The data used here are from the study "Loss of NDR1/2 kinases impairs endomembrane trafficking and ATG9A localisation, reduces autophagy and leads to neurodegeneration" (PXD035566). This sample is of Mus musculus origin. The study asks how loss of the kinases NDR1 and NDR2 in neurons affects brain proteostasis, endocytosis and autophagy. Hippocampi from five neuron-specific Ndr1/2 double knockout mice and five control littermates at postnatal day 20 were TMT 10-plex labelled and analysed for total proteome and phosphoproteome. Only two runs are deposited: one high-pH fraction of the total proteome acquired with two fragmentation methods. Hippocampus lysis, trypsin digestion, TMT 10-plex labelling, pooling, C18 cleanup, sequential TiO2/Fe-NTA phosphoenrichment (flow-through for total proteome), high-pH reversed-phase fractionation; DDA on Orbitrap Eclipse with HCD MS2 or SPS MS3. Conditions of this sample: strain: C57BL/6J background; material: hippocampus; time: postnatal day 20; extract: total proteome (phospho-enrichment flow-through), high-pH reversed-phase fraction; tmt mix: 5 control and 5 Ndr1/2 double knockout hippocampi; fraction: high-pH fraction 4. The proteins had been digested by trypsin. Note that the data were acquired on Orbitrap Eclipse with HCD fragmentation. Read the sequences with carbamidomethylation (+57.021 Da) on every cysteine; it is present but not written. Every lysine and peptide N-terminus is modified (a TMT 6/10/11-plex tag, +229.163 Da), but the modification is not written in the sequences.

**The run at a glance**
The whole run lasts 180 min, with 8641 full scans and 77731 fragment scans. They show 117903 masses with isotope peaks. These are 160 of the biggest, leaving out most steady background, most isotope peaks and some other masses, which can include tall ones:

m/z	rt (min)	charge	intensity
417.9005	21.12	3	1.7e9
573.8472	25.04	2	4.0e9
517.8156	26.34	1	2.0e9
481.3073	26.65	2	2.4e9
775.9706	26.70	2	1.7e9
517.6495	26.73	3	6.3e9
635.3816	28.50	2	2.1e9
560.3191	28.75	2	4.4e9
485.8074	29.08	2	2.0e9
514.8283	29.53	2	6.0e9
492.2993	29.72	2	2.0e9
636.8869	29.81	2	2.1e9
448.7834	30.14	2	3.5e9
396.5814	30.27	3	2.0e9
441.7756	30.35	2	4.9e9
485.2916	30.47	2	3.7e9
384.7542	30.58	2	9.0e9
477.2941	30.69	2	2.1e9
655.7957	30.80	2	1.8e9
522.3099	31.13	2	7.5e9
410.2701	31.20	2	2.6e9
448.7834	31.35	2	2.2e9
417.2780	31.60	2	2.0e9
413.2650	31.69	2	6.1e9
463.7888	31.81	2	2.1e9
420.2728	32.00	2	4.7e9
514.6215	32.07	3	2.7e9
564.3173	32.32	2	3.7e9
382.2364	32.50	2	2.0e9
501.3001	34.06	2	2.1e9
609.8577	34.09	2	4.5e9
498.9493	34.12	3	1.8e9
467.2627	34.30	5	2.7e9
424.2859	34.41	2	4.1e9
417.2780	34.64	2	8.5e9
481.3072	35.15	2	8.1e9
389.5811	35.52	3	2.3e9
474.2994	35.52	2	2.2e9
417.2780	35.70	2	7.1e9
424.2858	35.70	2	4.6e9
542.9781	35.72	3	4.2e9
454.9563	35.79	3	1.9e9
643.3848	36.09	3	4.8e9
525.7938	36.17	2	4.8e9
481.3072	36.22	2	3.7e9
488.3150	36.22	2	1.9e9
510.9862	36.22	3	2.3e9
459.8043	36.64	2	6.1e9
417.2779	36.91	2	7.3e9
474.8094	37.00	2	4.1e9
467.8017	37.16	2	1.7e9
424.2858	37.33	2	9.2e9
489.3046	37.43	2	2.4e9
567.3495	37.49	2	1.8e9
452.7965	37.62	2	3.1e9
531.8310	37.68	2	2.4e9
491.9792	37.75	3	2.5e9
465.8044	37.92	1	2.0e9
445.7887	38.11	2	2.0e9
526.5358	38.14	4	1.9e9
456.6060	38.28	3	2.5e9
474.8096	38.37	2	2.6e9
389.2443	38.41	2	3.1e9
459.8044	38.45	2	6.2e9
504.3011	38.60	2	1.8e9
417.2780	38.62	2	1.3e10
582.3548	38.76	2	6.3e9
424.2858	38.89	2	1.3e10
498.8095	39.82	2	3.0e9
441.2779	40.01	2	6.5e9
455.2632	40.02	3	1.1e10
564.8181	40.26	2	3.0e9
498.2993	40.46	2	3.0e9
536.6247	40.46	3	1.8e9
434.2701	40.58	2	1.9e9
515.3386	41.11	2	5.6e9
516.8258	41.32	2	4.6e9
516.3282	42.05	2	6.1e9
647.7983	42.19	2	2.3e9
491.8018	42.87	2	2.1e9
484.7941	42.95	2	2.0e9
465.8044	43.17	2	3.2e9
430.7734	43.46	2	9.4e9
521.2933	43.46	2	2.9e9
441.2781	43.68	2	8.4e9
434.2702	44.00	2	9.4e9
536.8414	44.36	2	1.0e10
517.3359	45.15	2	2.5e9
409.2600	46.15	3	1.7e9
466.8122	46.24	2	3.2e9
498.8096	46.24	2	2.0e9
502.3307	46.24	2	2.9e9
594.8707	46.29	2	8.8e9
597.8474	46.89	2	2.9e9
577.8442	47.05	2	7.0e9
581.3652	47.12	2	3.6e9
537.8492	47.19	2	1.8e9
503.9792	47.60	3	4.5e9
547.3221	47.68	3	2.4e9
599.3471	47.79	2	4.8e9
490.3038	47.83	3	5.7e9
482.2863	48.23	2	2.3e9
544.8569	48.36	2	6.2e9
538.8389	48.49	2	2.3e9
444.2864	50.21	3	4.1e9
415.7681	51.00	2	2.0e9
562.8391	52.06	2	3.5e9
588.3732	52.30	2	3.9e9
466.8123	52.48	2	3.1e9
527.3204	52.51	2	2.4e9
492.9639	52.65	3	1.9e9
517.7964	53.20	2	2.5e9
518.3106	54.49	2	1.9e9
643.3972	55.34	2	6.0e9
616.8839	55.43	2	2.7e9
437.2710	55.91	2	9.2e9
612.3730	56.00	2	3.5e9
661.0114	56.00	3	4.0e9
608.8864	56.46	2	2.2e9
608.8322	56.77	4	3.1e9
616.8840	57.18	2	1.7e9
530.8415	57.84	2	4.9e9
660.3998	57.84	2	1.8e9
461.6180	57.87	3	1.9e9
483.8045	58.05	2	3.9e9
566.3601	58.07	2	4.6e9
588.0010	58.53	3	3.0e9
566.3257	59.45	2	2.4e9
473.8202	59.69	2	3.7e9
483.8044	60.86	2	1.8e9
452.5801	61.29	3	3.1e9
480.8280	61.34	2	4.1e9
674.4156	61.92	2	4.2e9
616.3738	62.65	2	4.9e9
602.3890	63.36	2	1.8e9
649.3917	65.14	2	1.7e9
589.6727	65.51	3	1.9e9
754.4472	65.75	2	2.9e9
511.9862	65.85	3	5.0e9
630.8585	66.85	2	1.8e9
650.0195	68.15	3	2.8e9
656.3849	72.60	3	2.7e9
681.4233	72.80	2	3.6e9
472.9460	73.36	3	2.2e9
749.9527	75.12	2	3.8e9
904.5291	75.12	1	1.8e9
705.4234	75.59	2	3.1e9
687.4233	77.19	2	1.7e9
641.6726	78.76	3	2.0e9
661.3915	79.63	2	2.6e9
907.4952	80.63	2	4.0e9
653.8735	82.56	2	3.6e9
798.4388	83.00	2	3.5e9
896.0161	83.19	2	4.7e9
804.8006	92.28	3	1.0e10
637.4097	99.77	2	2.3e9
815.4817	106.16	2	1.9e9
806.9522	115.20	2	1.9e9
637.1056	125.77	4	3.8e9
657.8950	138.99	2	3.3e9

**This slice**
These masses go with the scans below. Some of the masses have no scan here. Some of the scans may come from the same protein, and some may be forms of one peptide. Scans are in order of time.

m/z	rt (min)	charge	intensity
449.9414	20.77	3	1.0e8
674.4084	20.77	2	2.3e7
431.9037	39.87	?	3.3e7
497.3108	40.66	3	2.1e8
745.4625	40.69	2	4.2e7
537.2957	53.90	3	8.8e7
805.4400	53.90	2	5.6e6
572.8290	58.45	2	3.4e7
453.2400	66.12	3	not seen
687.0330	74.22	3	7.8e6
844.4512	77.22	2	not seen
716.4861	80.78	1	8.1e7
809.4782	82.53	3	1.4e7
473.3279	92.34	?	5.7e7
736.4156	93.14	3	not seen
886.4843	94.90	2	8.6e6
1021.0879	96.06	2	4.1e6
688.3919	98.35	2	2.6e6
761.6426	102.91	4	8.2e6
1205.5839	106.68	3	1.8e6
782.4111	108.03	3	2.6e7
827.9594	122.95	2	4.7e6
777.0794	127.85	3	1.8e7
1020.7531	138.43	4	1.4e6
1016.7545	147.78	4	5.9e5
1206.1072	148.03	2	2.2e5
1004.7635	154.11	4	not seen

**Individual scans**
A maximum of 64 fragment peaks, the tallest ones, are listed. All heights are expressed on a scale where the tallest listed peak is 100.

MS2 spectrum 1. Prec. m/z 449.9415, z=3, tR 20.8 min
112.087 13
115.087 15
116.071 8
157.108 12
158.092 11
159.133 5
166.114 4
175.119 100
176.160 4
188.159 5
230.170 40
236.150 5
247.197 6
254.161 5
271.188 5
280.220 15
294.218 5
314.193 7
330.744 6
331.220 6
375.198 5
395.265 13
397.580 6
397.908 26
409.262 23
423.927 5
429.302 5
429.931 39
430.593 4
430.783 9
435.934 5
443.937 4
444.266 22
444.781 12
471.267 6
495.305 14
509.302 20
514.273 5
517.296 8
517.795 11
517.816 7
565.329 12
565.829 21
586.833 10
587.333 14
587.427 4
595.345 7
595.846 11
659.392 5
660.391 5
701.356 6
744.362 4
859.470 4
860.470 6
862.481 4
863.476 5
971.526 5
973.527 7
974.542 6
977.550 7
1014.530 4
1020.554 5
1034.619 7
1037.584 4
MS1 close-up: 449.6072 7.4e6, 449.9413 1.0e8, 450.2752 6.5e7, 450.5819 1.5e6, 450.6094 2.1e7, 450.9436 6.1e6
Proposed peptide: KTEAERR [98%]
Source protein: Acetyl-CoA acetyltransferase, cytosolic (Acat2, Q8CAY6)
Assignments: imm R-NH3 112.087, y1-H2O 157.108, y1-NH3 158.092, y2 2+ 166.114, y1 175.119, intact tag 230.170, b1 2+ 294.218, y2-NH3 314.193, y2 331.220, b3 2+ 409.262, precursor-H2O 3+ 443.937, precursor-NH3 3+ 444.266, b4 2+ 444.781, b5 2+ 509.302, y4-NH3 514.273, b1 587.427, y6-NH3 744.362

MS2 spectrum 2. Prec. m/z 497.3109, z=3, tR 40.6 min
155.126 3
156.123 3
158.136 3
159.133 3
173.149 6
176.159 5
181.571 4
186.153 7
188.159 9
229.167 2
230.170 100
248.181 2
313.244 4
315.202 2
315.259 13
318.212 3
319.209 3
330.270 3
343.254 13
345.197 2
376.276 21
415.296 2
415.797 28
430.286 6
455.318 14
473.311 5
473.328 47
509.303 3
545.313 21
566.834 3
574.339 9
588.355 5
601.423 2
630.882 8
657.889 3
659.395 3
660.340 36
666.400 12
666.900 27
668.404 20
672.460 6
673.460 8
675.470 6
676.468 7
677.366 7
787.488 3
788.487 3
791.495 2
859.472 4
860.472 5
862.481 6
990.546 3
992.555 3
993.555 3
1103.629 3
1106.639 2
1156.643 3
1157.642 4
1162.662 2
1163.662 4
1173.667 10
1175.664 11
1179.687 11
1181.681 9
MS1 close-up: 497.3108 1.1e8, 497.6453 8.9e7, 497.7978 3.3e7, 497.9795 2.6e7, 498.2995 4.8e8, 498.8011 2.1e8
Proposed peptide: LSDDKPK [99%]
Source protein: Peptidyl-prolyl cis-trans isomerase FKBP3 (Fkbp3, Q62446)
Assignments: intact tag 230.170, a1 315.259, b1 343.254, y1 376.276, y3 2+ 415.797, b2 430.286, y2-H2O 455.318, y4 2+ 473.311, y2 473.328, b5 2+ 509.303, b3 545.313, y6 2+ 574.339, b4 660.340

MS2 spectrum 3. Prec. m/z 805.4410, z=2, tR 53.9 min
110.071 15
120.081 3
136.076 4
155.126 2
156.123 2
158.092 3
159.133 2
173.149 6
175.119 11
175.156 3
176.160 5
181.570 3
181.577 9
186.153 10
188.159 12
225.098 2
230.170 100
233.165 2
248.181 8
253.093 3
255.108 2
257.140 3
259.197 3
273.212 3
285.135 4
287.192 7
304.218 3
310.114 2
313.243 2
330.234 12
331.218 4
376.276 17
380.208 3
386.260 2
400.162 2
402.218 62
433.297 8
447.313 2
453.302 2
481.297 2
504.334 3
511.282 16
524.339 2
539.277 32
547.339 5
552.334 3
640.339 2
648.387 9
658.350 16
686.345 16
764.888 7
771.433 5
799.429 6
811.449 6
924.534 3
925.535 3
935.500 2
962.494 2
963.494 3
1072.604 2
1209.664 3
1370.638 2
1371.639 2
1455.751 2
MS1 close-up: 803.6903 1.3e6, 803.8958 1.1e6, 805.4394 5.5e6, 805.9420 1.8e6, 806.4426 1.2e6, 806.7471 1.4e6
Proposed peptide: GDHFLYTNGK [99%]
Source protein: WD repeat-containing protein 1 (Wdr1, O88342)
Assignments: imm H 110.071, imm F 120.081, imm Y 136.076, int. DH-CO 225.098, intact tag 230.170, int. DH 253.093, int. HF-CO 257.140, a1 259.197, int. HF 285.135, b1 287.192, y1 376.276, int. DHF 400.162, b2 402.218, y2 433.297, a3 511.282, b3 539.277, y3 547.339, y4 648.387, a4 658.350, b4 686.345, a5 771.433, b5 799.429, y5 811.449, y6 924.534, b6 962.494, b6 isotope 963.494

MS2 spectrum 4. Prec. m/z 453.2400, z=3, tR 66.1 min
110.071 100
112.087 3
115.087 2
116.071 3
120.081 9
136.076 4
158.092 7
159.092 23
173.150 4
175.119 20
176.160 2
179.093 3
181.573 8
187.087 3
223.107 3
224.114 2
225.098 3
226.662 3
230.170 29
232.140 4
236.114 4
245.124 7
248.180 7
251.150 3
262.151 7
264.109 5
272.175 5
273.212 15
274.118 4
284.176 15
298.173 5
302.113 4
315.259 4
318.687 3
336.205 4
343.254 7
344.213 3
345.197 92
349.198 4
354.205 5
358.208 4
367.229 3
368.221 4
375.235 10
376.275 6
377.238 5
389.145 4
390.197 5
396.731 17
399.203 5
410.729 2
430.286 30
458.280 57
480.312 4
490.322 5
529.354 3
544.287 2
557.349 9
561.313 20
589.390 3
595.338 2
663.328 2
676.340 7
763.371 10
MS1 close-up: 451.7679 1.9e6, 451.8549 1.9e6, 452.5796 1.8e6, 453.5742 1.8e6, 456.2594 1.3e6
Proposed peptide: DLHSDWLSR [99%]
Source protein: N(4)-(beta-N-acetylglucosaminyl)-L-asparaginase (Aga, Q64191)
Assignments: imm H 110.071, imm R-NH3 112.087, y1-NH3 158.092, imm W 159.092, y1 175.119, int. HS 225.098, intact tag 230.170, y2-NH3 245.124, int. LH 251.150, y2 262.151, int. DW-CO 274.118, b3 2+ 298.173, int. DW 302.113, b1 345.197, y3-NH3 358.208, y3 375.235, int. SDW 389.145, b5-H2O 2+ 390.197, b5 2+ 399.203, a2 430.286, b2 458.280, y4-NH3 544.287, y4 561.313, b3 595.338, y5 676.340, y6 763.371

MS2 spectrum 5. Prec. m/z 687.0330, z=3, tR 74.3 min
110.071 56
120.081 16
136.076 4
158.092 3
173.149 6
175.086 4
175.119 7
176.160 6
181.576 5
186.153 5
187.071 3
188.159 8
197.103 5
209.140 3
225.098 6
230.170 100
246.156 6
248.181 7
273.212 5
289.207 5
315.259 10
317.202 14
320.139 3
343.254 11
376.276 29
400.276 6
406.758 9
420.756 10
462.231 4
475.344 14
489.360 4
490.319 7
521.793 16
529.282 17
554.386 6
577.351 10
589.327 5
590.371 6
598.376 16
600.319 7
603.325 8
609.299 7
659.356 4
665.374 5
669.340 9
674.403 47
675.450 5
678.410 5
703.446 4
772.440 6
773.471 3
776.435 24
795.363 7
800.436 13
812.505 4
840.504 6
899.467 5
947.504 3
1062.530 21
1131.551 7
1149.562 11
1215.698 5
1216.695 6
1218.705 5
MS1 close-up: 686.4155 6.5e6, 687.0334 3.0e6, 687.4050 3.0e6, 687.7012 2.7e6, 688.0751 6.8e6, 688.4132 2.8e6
Proposed peptide: SPDASIFDSHVPSNK [99%]
Source protein: Zinc finger CCCH domain-containing protein 14 (Zc3h14, Q8BJ05)
Assignments: imm H 110.071, imm F 120.081, int. DA 187.071, int. SH-CO 197.103, int. SH 225.098, intact tag 230.170, a1 289.207, b1 317.202, y1 376.276, y2 490.319, b3 529.282, y3 577.351, b4 600.319, b5-H2O 669.340, y4 674.403, a6 772.440, y5 773.471, b6 800.436, b7 947.504, b8 1062.530, b9-H2O 1131.551, b9 1149.562

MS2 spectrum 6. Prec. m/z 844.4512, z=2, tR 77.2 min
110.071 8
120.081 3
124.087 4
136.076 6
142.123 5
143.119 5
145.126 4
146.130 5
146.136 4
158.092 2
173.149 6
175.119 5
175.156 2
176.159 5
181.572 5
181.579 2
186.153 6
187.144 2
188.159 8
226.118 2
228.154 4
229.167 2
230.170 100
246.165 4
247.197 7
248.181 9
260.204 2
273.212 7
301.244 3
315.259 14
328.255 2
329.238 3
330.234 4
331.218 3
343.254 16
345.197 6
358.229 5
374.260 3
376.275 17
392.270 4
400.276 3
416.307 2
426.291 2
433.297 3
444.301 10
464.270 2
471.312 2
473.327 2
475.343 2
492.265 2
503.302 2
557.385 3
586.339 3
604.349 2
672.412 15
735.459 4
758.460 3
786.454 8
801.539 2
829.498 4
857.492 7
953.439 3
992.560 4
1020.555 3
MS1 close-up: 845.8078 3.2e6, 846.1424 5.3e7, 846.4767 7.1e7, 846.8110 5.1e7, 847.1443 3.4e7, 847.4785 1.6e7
Proposed peptide: DFTGTSDPYVK [90%]
Source protein: Synaptotagmin-10 (Syt10, Q9R0N4)
Assignments: imm F 120.081, imm Y 136.076, intact tag 230.170, b1 345.197, y1 376.275, a2 464.270, y2 475.343, b2 492.265, y4 735.459, b7 953.439, y7-H2O 1020.555

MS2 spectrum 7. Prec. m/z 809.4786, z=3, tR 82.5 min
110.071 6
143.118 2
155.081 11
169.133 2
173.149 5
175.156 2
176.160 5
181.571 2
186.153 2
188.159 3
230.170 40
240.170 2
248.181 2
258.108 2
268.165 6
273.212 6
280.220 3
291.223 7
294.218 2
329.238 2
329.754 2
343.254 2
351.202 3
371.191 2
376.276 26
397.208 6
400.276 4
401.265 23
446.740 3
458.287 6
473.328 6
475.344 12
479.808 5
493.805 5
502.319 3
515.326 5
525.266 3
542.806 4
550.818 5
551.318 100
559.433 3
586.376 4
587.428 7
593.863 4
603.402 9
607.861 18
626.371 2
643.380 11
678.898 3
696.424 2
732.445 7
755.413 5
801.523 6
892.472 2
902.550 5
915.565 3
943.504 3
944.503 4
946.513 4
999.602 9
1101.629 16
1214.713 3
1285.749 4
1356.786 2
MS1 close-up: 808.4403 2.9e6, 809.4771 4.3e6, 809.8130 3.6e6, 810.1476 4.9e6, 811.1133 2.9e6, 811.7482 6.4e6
Proposed peptide: KVDNADLAAAPGLEQVK [99%]
Source protein: Protein CUSTOS (Custos, Q3UY34)
Assignments: int. PG 155.081, intact tag 230.170, int. EQ 258.108, int. PGL 268.165, b1 2+ 294.218, int. LEQ 371.191, y1 376.276, int. PGLE 397.208, b3 2+ 401.265, b4 2+ 458.287, y2 475.344, b5 2+ 493.805, int. PGLEQ 525.266, b6-NH3 2+ 542.806, b6 2+ 551.318, a1 559.433, y3-NH3 586.376, b1 587.428, y3 603.402, b7 2+ 607.861, b8 2+ 643.380, b9 2+ 678.898, y4 732.445, b3 801.523, y6 902.550, b4 915.565, y7 999.602, b6 1101.629, b7 1214.713, b8 1285.749, b9 1356.786

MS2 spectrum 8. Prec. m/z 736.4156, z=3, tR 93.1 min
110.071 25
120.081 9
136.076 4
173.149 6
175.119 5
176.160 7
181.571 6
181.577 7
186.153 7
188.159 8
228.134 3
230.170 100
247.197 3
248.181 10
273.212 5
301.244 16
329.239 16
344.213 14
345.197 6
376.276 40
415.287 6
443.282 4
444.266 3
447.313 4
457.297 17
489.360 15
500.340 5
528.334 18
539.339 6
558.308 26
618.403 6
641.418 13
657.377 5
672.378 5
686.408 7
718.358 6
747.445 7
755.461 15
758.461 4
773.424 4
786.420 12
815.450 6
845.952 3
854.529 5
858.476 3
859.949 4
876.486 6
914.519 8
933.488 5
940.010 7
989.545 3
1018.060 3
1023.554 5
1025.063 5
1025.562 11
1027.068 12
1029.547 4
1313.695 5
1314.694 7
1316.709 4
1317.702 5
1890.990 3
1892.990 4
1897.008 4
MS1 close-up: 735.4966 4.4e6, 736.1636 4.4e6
Proposed peptide: VQAINVSSRFEEEIK [99%]
Source protein: EF-hand domain-containing protein D2 (Efhd2, Q9D8Y0)
Assignments: imm F 120.081, intact tag 230.170, a1 301.244, b1 329.239, y1 376.276, b2 457.297, y2 489.360, a3 500.340, b3 528.334, y3 618.403, b4 641.418, b10-H2O 2+ 657.377, y4 747.445, b5 755.461, b12-H2O 2+ 786.420, b6 854.529, y5-H2O 858.476, b13 2+ 859.949, y5 876.486, y14 2+ 940.010, y6 1023.554

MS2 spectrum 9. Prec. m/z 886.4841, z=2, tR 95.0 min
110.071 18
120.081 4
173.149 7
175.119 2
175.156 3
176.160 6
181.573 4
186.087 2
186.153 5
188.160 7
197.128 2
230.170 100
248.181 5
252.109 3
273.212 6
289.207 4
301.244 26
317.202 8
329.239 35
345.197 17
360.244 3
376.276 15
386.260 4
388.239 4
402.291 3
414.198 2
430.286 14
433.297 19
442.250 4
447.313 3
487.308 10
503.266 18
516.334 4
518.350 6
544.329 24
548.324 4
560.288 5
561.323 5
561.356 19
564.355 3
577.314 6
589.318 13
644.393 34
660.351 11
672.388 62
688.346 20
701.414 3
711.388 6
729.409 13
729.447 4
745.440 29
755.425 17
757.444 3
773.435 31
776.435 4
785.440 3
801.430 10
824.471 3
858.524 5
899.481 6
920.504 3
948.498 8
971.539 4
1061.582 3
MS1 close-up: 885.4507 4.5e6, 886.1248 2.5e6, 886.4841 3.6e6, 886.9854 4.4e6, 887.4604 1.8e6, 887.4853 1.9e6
Proposed peptide: SADGQIFIYDGK [99%]
Source protein: WD repeat-containing protein 1 (Wdr1, O88342)
Assignments: imm F 120.081, intact tag 230.170, a1 289.207, b1 317.202, a2 360.244, y1 376.276, b2 388.239, y2 433.297, b3 503.266, y3 548.324, b4 560.288, a5 660.351, b5 688.346, y4 711.388, a6 773.435, b6 801.430, y5 824.471, a7 920.504, b7 948.498, y6 971.539, b8 1061.582

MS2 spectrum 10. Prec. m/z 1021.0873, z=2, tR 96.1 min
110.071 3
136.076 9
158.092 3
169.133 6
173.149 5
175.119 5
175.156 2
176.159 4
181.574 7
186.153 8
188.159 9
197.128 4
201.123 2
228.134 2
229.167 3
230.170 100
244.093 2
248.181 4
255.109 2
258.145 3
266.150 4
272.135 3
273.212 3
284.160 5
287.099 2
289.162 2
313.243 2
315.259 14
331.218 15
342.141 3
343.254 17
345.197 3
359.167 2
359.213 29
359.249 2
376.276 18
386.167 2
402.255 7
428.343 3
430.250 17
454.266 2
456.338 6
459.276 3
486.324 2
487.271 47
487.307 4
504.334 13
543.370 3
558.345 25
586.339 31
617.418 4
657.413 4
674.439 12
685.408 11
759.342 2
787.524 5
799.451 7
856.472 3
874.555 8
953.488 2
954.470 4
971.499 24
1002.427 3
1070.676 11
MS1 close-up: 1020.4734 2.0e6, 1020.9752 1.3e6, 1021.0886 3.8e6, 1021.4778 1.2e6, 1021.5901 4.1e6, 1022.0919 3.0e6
Proposed peptide: EAGVVNGDPVSLGIQK [99%]
Source protein: Protein CUSTOS (Custos, Q3UY34)
Assignments: int. PV-CO 169.133, int. PV 197.128, int. SL 201.123, int. AGV 228.134, intact tag 230.170, int. SLG 258.145, int. PVS-H2O 266.150, int. PVS 284.160, int. NGD 287.099, a1 331.218, b1 359.213, y1-NH3 359.249, y1 376.276, int. VNGD 386.167, a2 402.255, b2 430.250, int. PVSLG 454.266, a3 459.276, y2-H2O 486.324, b3 487.271, y2-NH3 487.307, y2 504.334, a4 558.345, b4 586.339, y3 617.418, y4-NH3 657.413, y4 674.439, b5 685.408, y5 787.524, b6 799.451, b7 856.472, y6 874.555, b8-H2O 953.488, b8-NH3 954.470, b8 971.499, y8 1070.676

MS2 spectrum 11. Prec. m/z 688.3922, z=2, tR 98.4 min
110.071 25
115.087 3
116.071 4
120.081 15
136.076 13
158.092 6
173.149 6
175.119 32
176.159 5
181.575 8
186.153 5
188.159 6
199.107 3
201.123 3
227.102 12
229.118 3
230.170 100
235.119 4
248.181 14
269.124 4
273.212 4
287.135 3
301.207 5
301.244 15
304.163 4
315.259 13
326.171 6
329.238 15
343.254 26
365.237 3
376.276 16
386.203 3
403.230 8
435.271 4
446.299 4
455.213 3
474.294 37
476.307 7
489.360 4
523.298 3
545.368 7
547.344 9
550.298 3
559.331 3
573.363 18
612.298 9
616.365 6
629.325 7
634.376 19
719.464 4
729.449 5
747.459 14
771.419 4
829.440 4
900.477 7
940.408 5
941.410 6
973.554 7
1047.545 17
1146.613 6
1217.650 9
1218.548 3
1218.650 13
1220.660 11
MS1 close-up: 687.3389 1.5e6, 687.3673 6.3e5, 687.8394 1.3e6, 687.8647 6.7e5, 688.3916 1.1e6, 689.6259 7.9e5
Proposed peptide: VFASLPQ(deam)VER [98%]
Source protein: WD repeat-containing protein 1 (Wdr1, O88342)
Assignments: imm F 120.081, y1-NH3 158.092, y1 175.119, intact tag 230.170, y2-NH3 287.135, a1 301.244, y2 304.163, int. PQ(deam)V 326.171, b1 329.238, y3-NH3 386.203, y3 403.230, int. PQ(deam)VE 455.213, b2 476.307, b3 547.344, y5-NH3 612.298, b4-H2O 616.365, y5 629.325, b4 634.376, a5 719.464, b5-H2O 729.449, b5 747.459, y7 829.440, y8 900.477, b7 973.554, y9 1047.545

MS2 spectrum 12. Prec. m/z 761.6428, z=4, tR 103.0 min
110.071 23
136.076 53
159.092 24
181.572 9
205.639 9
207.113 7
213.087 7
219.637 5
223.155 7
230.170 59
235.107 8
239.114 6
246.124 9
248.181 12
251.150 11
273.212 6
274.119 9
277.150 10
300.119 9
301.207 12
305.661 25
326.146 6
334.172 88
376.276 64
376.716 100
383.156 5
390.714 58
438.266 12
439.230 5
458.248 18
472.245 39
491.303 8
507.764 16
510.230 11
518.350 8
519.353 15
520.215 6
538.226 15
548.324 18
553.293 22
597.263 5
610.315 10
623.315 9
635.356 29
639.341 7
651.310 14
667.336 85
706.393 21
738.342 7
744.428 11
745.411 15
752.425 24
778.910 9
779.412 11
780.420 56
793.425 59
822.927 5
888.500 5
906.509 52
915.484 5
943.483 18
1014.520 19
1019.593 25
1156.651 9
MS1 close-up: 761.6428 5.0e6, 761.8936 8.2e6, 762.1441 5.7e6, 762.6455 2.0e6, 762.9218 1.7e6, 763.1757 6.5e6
Proposed peptide: AHDGGIYAISWSPDSTHLLSASGDK [99%]
Source protein: WD repeat-containing protein 1 (Wdr1, O88342)
Assignments: imm H 110.071, imm Y 136.076, imm W 159.092, int. YA-CO 207.113, int. PD 213.087, b2 2+ 219.637, int. HL-CO 223.155, intact tag 230.170, int. YA 235.107, int. TH 239.114, int. SW-CO 246.124, int. HL 251.150, a1 273.212, int. SW 274.119, b3 2+ 277.150, int. SPD 300.119, b1 301.207, b4 2+ 305.661, int. STH 326.146, b5 2+ 334.172, y1 376.276, b6 2+ 390.714, b2 438.266, int. STHL 439.230, b7 2+ 472.245, y2 491.303, b8 2+ 507.764, int. PDSTH 538.226, y3 548.324, b3 553.293, b4 610.315, y4 635.356, a5 639.341, int. PDSTHL 651.310, b5 667.336, y5 706.393, a6 752.425, y13 2+ 778.910, y13 2+ isotope 779.412, b6 780.420, y6 793.425, y7-H2O 888.500, y7 906.509, a7 915.484, b7 943.483, b8 1014.520, y8 1019.593, y9 1156.651

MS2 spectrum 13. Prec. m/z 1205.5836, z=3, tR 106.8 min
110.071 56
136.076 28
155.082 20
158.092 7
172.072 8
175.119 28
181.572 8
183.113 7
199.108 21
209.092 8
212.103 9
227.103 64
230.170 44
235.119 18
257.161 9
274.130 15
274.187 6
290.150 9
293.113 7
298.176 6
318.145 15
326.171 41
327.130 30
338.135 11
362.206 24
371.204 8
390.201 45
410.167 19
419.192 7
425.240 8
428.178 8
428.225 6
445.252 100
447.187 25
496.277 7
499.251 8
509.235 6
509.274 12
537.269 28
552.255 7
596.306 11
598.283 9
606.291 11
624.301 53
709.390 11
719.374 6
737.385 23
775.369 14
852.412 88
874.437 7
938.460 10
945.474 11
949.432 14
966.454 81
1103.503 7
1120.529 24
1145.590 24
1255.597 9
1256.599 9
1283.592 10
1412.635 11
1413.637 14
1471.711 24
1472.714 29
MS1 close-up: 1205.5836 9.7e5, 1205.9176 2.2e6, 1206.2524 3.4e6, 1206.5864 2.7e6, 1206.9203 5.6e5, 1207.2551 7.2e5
Proposed peptide: CFSIDNPGYEPEVVAVHPGGDTVAVGGTDGNVR [99%]
Source protein: WD repeat-containing protein 1 (Wdr1, O88342)
Assignments: imm H 110.071, imm Y 136.076, int. PG 155.082, y1-NH3 158.092, int. GN 172.072, y1 175.119, int. EP-CO 199.108, int. EP-H2O 209.092, int. NP 212.103, int. EP 227.103, intact tag 230.170, int. HP 235.119, y2-NH3 257.161, y2 274.187, int. YE 293.113, int. PGY 318.145, int. PEV 326.171, int. DNP 327.130, a1 362.206, y3-NH3 371.204, b1 390.201, int. PEVV 425.240, int. PGGDT 428.178, y4-NH3 428.225, y4 445.252, int. PGYE 447.187, int. PEVVA 496.277, a2 509.274, b2 537.269, a3 596.306, b3-H2O 606.291, b3 624.301, a4 709.390, b4-H2O 719.374, b4 737.385, y8 775.369, b5 852.412, y9 874.437, a6 938.460, y10 945.474, b6-NH3 949.432, b6 966.454, b8-NH3 1103.503, b8 1120.529, y12 1145.590, a9 1255.597, a9 isotope 1256.599, b9 1283.592, b10 1412.635, b10 isotope 1413.637, y16 1471.711, y16 isotope 1472.714

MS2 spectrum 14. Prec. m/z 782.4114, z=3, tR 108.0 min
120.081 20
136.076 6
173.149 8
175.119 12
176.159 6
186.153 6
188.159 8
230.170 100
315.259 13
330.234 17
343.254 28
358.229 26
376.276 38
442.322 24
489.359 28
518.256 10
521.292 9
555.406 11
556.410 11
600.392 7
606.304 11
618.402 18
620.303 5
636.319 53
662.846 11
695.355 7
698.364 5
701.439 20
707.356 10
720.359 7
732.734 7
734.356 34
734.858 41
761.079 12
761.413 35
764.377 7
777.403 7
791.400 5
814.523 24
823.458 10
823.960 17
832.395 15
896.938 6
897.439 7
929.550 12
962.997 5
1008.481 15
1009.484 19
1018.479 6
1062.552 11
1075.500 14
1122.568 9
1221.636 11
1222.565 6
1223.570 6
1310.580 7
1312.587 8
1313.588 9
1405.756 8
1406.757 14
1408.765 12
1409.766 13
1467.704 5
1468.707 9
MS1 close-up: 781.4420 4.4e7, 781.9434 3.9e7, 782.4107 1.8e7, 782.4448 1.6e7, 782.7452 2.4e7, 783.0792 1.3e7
Proposed peptide: QYDAGRDGFIDLM(ox)ELK [99%]
Source protein: EF-hand domain-containing protein D2 (Efhd2, Q9D8Y0)
Assignments: imm F 120.081, imm Y 136.076, intact tag 230.170, a1 330.234, b1 358.229, y1 376.276, y2 489.359, b7 2+ 518.256, b2 521.292, y3-H2O 600.392, y3 618.402, b9 2+ 620.303, b3 636.319, y4-CH4SO 701.439, b4 707.356, b11 2+ 734.356, b11 2+ isotope 734.858, precursor-CH4SO 3+ 761.079, b5 764.377, y5-CH4SO 814.523, y6-CH4SO 929.550, b7-NH3 1018.479, b8-NH3 1075.500, b9-NH3 1222.565, b9-NH3 isotope 1223.570, b11 1467.704, b11 isotope 1468.707

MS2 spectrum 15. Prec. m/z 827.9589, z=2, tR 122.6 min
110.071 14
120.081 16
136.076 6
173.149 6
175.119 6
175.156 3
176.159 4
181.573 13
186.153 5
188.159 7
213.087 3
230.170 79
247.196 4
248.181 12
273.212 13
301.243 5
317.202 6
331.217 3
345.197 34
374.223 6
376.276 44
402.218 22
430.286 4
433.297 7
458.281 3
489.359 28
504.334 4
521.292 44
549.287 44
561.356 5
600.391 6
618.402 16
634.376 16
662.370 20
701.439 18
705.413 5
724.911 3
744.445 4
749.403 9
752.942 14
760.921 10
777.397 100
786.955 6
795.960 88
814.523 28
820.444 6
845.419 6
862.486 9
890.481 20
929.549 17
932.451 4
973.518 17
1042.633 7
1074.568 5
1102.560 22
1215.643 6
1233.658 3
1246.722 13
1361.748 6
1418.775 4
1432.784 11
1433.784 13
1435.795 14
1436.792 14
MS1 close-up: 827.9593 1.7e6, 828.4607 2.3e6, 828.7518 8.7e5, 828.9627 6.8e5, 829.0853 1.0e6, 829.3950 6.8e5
Relative to scan 14, this peptide measures about 690.31 Da lighter. Shared peaks include scan 14's y1, y2 and y3. Shifted by that mass: scan 14's b11 to 777.397 (b5 here).
Proposed peptide: DGFIDLM(ox)ELK [99%]
Source protein: EF-hand domain-containing protein D2 (Efhd2, Q9D8Y0) (or a close relative)
Assignments: imm F 120.081, intact tag 230.170, a1 317.202, b1 345.197, a2 374.223, y1 376.276, b2 402.218, y2 489.359, a3 521.292, b3 549.287, y3-H2O 600.391, y3 618.402, a4 634.376, b4 662.370, y4-CH4SO 701.439, a5 749.403, b5 777.397, precursor-CH4SO 2+ 795.960, y5-CH4SO 814.523, a6 862.486, b6 890.481, y6-CH4SO 929.549, b7-CH4SO 973.518, y7-CH4SO 1042.633, b8-CH4SO 1102.560, b9-CH4SO 1215.643, y9-CH4SO 1246.722

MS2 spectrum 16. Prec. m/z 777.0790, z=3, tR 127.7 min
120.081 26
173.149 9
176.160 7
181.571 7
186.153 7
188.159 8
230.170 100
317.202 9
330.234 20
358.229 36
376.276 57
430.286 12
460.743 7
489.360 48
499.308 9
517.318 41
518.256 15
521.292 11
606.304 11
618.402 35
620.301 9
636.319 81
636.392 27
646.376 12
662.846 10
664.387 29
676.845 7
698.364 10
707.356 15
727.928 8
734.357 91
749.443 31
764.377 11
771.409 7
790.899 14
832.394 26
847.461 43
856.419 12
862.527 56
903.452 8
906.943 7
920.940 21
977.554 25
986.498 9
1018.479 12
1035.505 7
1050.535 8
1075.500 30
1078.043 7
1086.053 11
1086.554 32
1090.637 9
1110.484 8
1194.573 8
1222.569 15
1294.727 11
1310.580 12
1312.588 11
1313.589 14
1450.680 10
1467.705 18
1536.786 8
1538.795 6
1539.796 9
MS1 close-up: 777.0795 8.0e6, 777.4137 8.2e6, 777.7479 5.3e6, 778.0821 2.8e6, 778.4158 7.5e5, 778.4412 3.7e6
Compared with scan 14, this peptide measures about 16.00 Da lighter. Shared peaks include scan 14's b5, b7 2+, b9 2+, b11, b11 2+, y1, y2 and y3.
Proposed peptide: QYDAGRDGFIDLMELK [99%]
Source protein: EF-hand domain-containing protein D2 (Efhd2, Q9D8Y0)
Assignments: imm F 120.081, intact tag 230.170, a1 330.234, b1 358.229, y1 376.276, b6 2+ 460.743, y2 489.360, b7 2+ 518.256, b2 521.292, y3 618.402, b9 2+ 620.301, b3 636.319, b10 2+ 676.845, b4 707.356, b11 2+ 734.357, y4 749.443, b5 764.377, precursor-NH3 3+ 771.409, b12 2+ 790.899, y13 2+ 847.461, b13 2+ 856.419, y5 862.527, b6-NH3 903.452, b14 2+ 920.940, y6 977.554, y15 2+ 986.498, b7-NH3 1018.479, b7 1035.505, b8-NH3 1075.500, y7 1090.637, b9-NH3 1222.569, y9 1294.727, b11-NH3 1450.680, b11 1467.705

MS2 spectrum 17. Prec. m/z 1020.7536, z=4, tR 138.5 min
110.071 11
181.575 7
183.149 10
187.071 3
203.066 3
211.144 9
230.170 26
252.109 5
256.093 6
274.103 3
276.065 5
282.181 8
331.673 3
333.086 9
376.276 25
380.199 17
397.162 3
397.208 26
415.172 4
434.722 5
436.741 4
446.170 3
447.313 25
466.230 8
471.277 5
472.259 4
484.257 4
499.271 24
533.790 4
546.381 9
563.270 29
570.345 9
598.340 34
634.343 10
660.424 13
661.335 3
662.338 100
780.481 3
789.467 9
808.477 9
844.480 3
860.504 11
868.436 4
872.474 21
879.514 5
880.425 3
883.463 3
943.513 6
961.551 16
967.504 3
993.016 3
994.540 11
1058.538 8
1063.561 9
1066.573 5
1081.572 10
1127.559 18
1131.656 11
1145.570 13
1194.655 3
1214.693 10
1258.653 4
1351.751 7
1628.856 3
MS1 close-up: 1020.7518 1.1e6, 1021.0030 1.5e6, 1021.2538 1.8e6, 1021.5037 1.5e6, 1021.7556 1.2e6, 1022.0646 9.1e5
Proposed peptide: M(ox)GEVPLADSILCDGLTDAFHNYHM(ox)GITAENVAK [90%]
Source protein: Acetyl-CoA acetyltransferase, cytosolic (Acat2, Q8CAY6)
Assignments: imm H 110.071, int. PL-CO 183.149, int. GE 187.071, int. DS 203.066, int. PL 211.144, intact tag 230.170, int. HN 252.109, int. ADS-H2O 256.093, int. ADS 274.103, int. CD 276.065, int. PLA 282.181, int. CDG 333.086, y1 376.276, int. PLAD 397.208, int. HNY 415.172, int. LCDG 446.170, y2 447.313, b3-CH4SO 499.271, y3 546.381, b3 563.270, b4-CH4SO 598.340, a4 634.343, y4 660.424, b4 662.338, y5 789.467, b6-CH4SO 808.477, a6 844.480, y6 860.504, b6 872.474, b7-CH4SO 879.514, b7 943.513, y7 961.551, b8-CH4SO 994.540, b8 1058.538, b9-CH4SO 1081.572, b9-H2O 1127.559, y9 1131.656, b9 1145.570, b10-CH4SO 1194.655, y10-CH4SO 1214.693, b10 1258.653, y11-CH4SO 1351.751, y13-CH4SO 1628.856

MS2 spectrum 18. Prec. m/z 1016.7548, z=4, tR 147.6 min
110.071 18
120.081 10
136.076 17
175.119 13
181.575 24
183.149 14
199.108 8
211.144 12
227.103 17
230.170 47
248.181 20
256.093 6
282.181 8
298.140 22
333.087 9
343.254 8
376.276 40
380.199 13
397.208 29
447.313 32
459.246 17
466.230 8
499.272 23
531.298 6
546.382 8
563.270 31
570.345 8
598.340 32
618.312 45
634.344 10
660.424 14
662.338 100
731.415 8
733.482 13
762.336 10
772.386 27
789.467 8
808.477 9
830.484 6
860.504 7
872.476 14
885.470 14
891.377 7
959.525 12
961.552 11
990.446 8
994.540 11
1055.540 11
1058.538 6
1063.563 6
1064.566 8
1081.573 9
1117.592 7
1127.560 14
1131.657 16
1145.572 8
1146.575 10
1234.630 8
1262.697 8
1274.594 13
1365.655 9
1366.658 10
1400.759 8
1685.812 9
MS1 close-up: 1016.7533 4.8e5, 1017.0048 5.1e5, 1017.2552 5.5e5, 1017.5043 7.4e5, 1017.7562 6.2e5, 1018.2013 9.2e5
Compared with scan 17, the neutral mass is about 16.00 Da lighter. The peaks in common include scan 17's y1, y2, y3, y4, y5, y6, y7 and y9.
Proposed peptide: M(ox)GEVPLADSILCDGLTDAFHNYHMGITAENVAK [90%]
Source protein: Acetyl-CoA acetyltransferase, cytosolic (Acat2, Q8CAY6)
Assignments: imm H 110.071, imm F 120.081, imm Y 136.076, intact tag 230.170, int. PLA 282.181, int. CDG 333.087, y1 376.276, int. PLAD 397.208, y2 447.313, b3-CH4SO 499.272, y3 546.382, b3 563.270, b4-CH4SO 598.340, a4 634.344, y4 660.424, b4 662.338, y5 789.467, b6-CH4SO 808.477, y6 860.504, b6 872.476, y7 961.552, b8-CH4SO 994.540, b8 1058.538, b9-CH4SO 1081.573, b9-H2O 1127.560, y9 1131.657, b9 1145.572, b9 isotope 1146.575, y10 1262.697, b14-H2O 1685.812

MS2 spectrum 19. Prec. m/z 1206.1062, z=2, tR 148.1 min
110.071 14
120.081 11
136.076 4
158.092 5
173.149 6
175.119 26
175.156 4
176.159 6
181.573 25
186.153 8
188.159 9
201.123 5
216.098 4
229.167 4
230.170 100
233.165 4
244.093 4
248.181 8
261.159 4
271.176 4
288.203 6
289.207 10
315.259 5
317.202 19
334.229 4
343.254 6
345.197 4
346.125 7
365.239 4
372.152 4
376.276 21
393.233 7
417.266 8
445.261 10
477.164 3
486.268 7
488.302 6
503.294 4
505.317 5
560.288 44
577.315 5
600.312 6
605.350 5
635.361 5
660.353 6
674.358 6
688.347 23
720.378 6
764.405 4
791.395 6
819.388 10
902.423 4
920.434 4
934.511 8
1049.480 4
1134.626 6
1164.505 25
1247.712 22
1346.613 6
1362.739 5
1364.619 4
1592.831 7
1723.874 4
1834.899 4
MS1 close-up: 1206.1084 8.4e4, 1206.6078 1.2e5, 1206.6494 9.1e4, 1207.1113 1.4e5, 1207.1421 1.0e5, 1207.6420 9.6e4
Proposed peptide: SQDQMTEDLSLFLGNNTIR [99%]
Source protein: Zinc finger CCCH domain-containing protein 14 (Zc3h14, Q8BJ05)
Assignments: imm F 120.081, y1-NH3 158.092, y1 175.119, int. LS 201.123, int. NT 216.098, intact tag 230.170, int. LF-CO 233.165, int. QD 244.093, int. LF 261.159, y2-NH3 271.176, y2 288.203, a1 289.207, b1 317.202, int. TED 346.125, int. QDQ 372.152, a2 417.266, b2 445.261, int. MTED 477.164, y4-NH3 486.268, y4 503.294, b3 560.288, y5-NH3 600.312, a4 660.353, y6 674.358, b4 688.347, a5 791.395, b5 819.388, b6-H2O 902.423, b6 920.434, y8 934.511, b7 1049.480, y10 1134.626, b8 1164.505, y11 1247.712, b10-H2O 1346.613, y12 1362.739, b10 1364.619, y14 1592.831, y15 1723.874, y16-NH3 1834.899

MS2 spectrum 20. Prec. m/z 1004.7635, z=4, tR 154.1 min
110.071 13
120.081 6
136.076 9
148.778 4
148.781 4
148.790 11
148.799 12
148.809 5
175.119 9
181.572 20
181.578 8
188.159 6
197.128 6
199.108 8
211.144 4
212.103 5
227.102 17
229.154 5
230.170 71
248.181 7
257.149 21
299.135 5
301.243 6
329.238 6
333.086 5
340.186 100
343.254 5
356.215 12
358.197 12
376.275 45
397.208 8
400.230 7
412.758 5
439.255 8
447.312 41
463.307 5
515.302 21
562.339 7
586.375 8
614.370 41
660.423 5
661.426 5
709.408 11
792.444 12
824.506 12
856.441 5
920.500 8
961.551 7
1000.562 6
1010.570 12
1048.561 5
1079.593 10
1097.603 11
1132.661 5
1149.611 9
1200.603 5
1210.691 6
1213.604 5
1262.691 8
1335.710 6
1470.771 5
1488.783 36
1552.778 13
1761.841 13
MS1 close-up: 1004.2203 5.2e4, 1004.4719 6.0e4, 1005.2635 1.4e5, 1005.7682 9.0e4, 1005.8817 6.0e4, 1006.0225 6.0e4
Proposed peptide: VGEVPLADSILCDGLTDAFHNYHMGITAENVAK [90%]
Source protein: a variant or close relative of Acetyl-CoA acetyltransferase, cytosolic (Acat2, Q8CAY6)
Assignments: imm H 110.071, imm F 120.081, imm Y 136.076, intact tag 230.170, a1 301.243, b1 329.238, int. CDG 333.086, y1 376.275, int. PLAD 397.208, int. EVPL 439.255, y2 447.312, b3 515.302, a4 586.375, b4 614.370, y4 660.423, b6 824.506, y7 961.551, b8 1010.570, b9-H2O 1079.593, b9 1097.603, y20-H2O 2+ 1200.603, b10 1210.691, y10 1262.691

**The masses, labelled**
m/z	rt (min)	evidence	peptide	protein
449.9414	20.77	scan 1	KTEAERR	Acat2
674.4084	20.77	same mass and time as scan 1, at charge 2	KTEAERR	Acat2
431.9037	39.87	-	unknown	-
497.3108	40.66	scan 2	LSDDKPK	Fkbp3
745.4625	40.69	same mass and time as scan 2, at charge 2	LSDDKPK	Fkbp3
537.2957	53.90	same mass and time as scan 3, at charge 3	GDHFLYTNGK	Wdr1
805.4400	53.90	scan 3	GDHFLYTNGK	Wdr1
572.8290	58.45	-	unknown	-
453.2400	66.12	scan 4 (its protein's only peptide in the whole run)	DLHSDWLSR	Aga (rests on one peptide)
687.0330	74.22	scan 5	SPDASIFDSHVPSNK	Zc3h14
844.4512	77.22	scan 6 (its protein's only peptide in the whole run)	DFTGTSDPYVK	Syt10 (rests on one peptide)
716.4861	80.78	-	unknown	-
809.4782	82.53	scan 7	KVDNADLAAAPGLEQVK	Custos
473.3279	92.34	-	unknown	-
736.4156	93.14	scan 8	VQAINVSSRFEEEIK	Efhd2
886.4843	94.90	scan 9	SADGQIFIYDGK	Wdr1
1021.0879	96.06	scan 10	EAGVVNGDPVSLGIQK	Custos
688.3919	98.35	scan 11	VFASLPQ(deam)VER	Wdr1
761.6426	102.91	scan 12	AHDGGIYAISWSPDSTHLLSASGDK	Wdr1
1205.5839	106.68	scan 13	CFSIDNPGYEPEVVAVHPGGDTVAVGGTDGNVR	Wdr1
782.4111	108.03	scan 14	QYDAGRDGFIDLM(ox)ELK	Efhd2
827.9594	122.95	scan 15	DGFIDLM(ox)ELK	Efhd2 (or a close relative)
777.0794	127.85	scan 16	QYDAGRDGFIDLMELK	Efhd2
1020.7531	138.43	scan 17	M(ox)GEVPLADSILCDGLTDAFHNYHM(ox)GITAENVAK	Acat2
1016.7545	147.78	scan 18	M(ox)GEVPLADSILCDGLTDAFHNYHMGITAENVAK	Acat2
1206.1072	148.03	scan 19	SQDQMTEDLSLFLGNNTIR	Zc3h14
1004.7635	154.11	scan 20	VGEVPLADSILCDGLTDAFHNYHMGITAENVAK	a variant or close relative of Acat2

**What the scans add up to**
- Scans 1, 17, 18 and 20: 3 peptides of Acetyl-CoA acetyltransferase, cytosolic (Acat2, Q8CAY6) or of its close relatives.
- Scans 3, 9, 11, 12 and 13: 5 peptides of WD repeat-containing protein 1 (Wdr1, O88342). These scans cover residues 8-17, 29-38, 208-219, 232-256 and 438-470 of its 606 residues.
- Scans 5 and 19: 2 peptides of Zinc finger CCCH domain-containing protein 14 (Zc3h14, Q8BJ05). These scans cover residues 43-61 and 85-99 of its 735 residues.
- Scans 7 and 10: 2 peptides of Protein CUSTOS (Custos, Q3UY34). These scans cover residues 197-229 of its 256 residues.
- Scans 8, 14, 15 and 16: 3 peptides of EF-hand domain-containing protein D2 (Efhd2, Q9D8Y0). These scans cover residues 103-118 and 198-212 of its 240 residues. 1 of the peptides could also come from a close relative.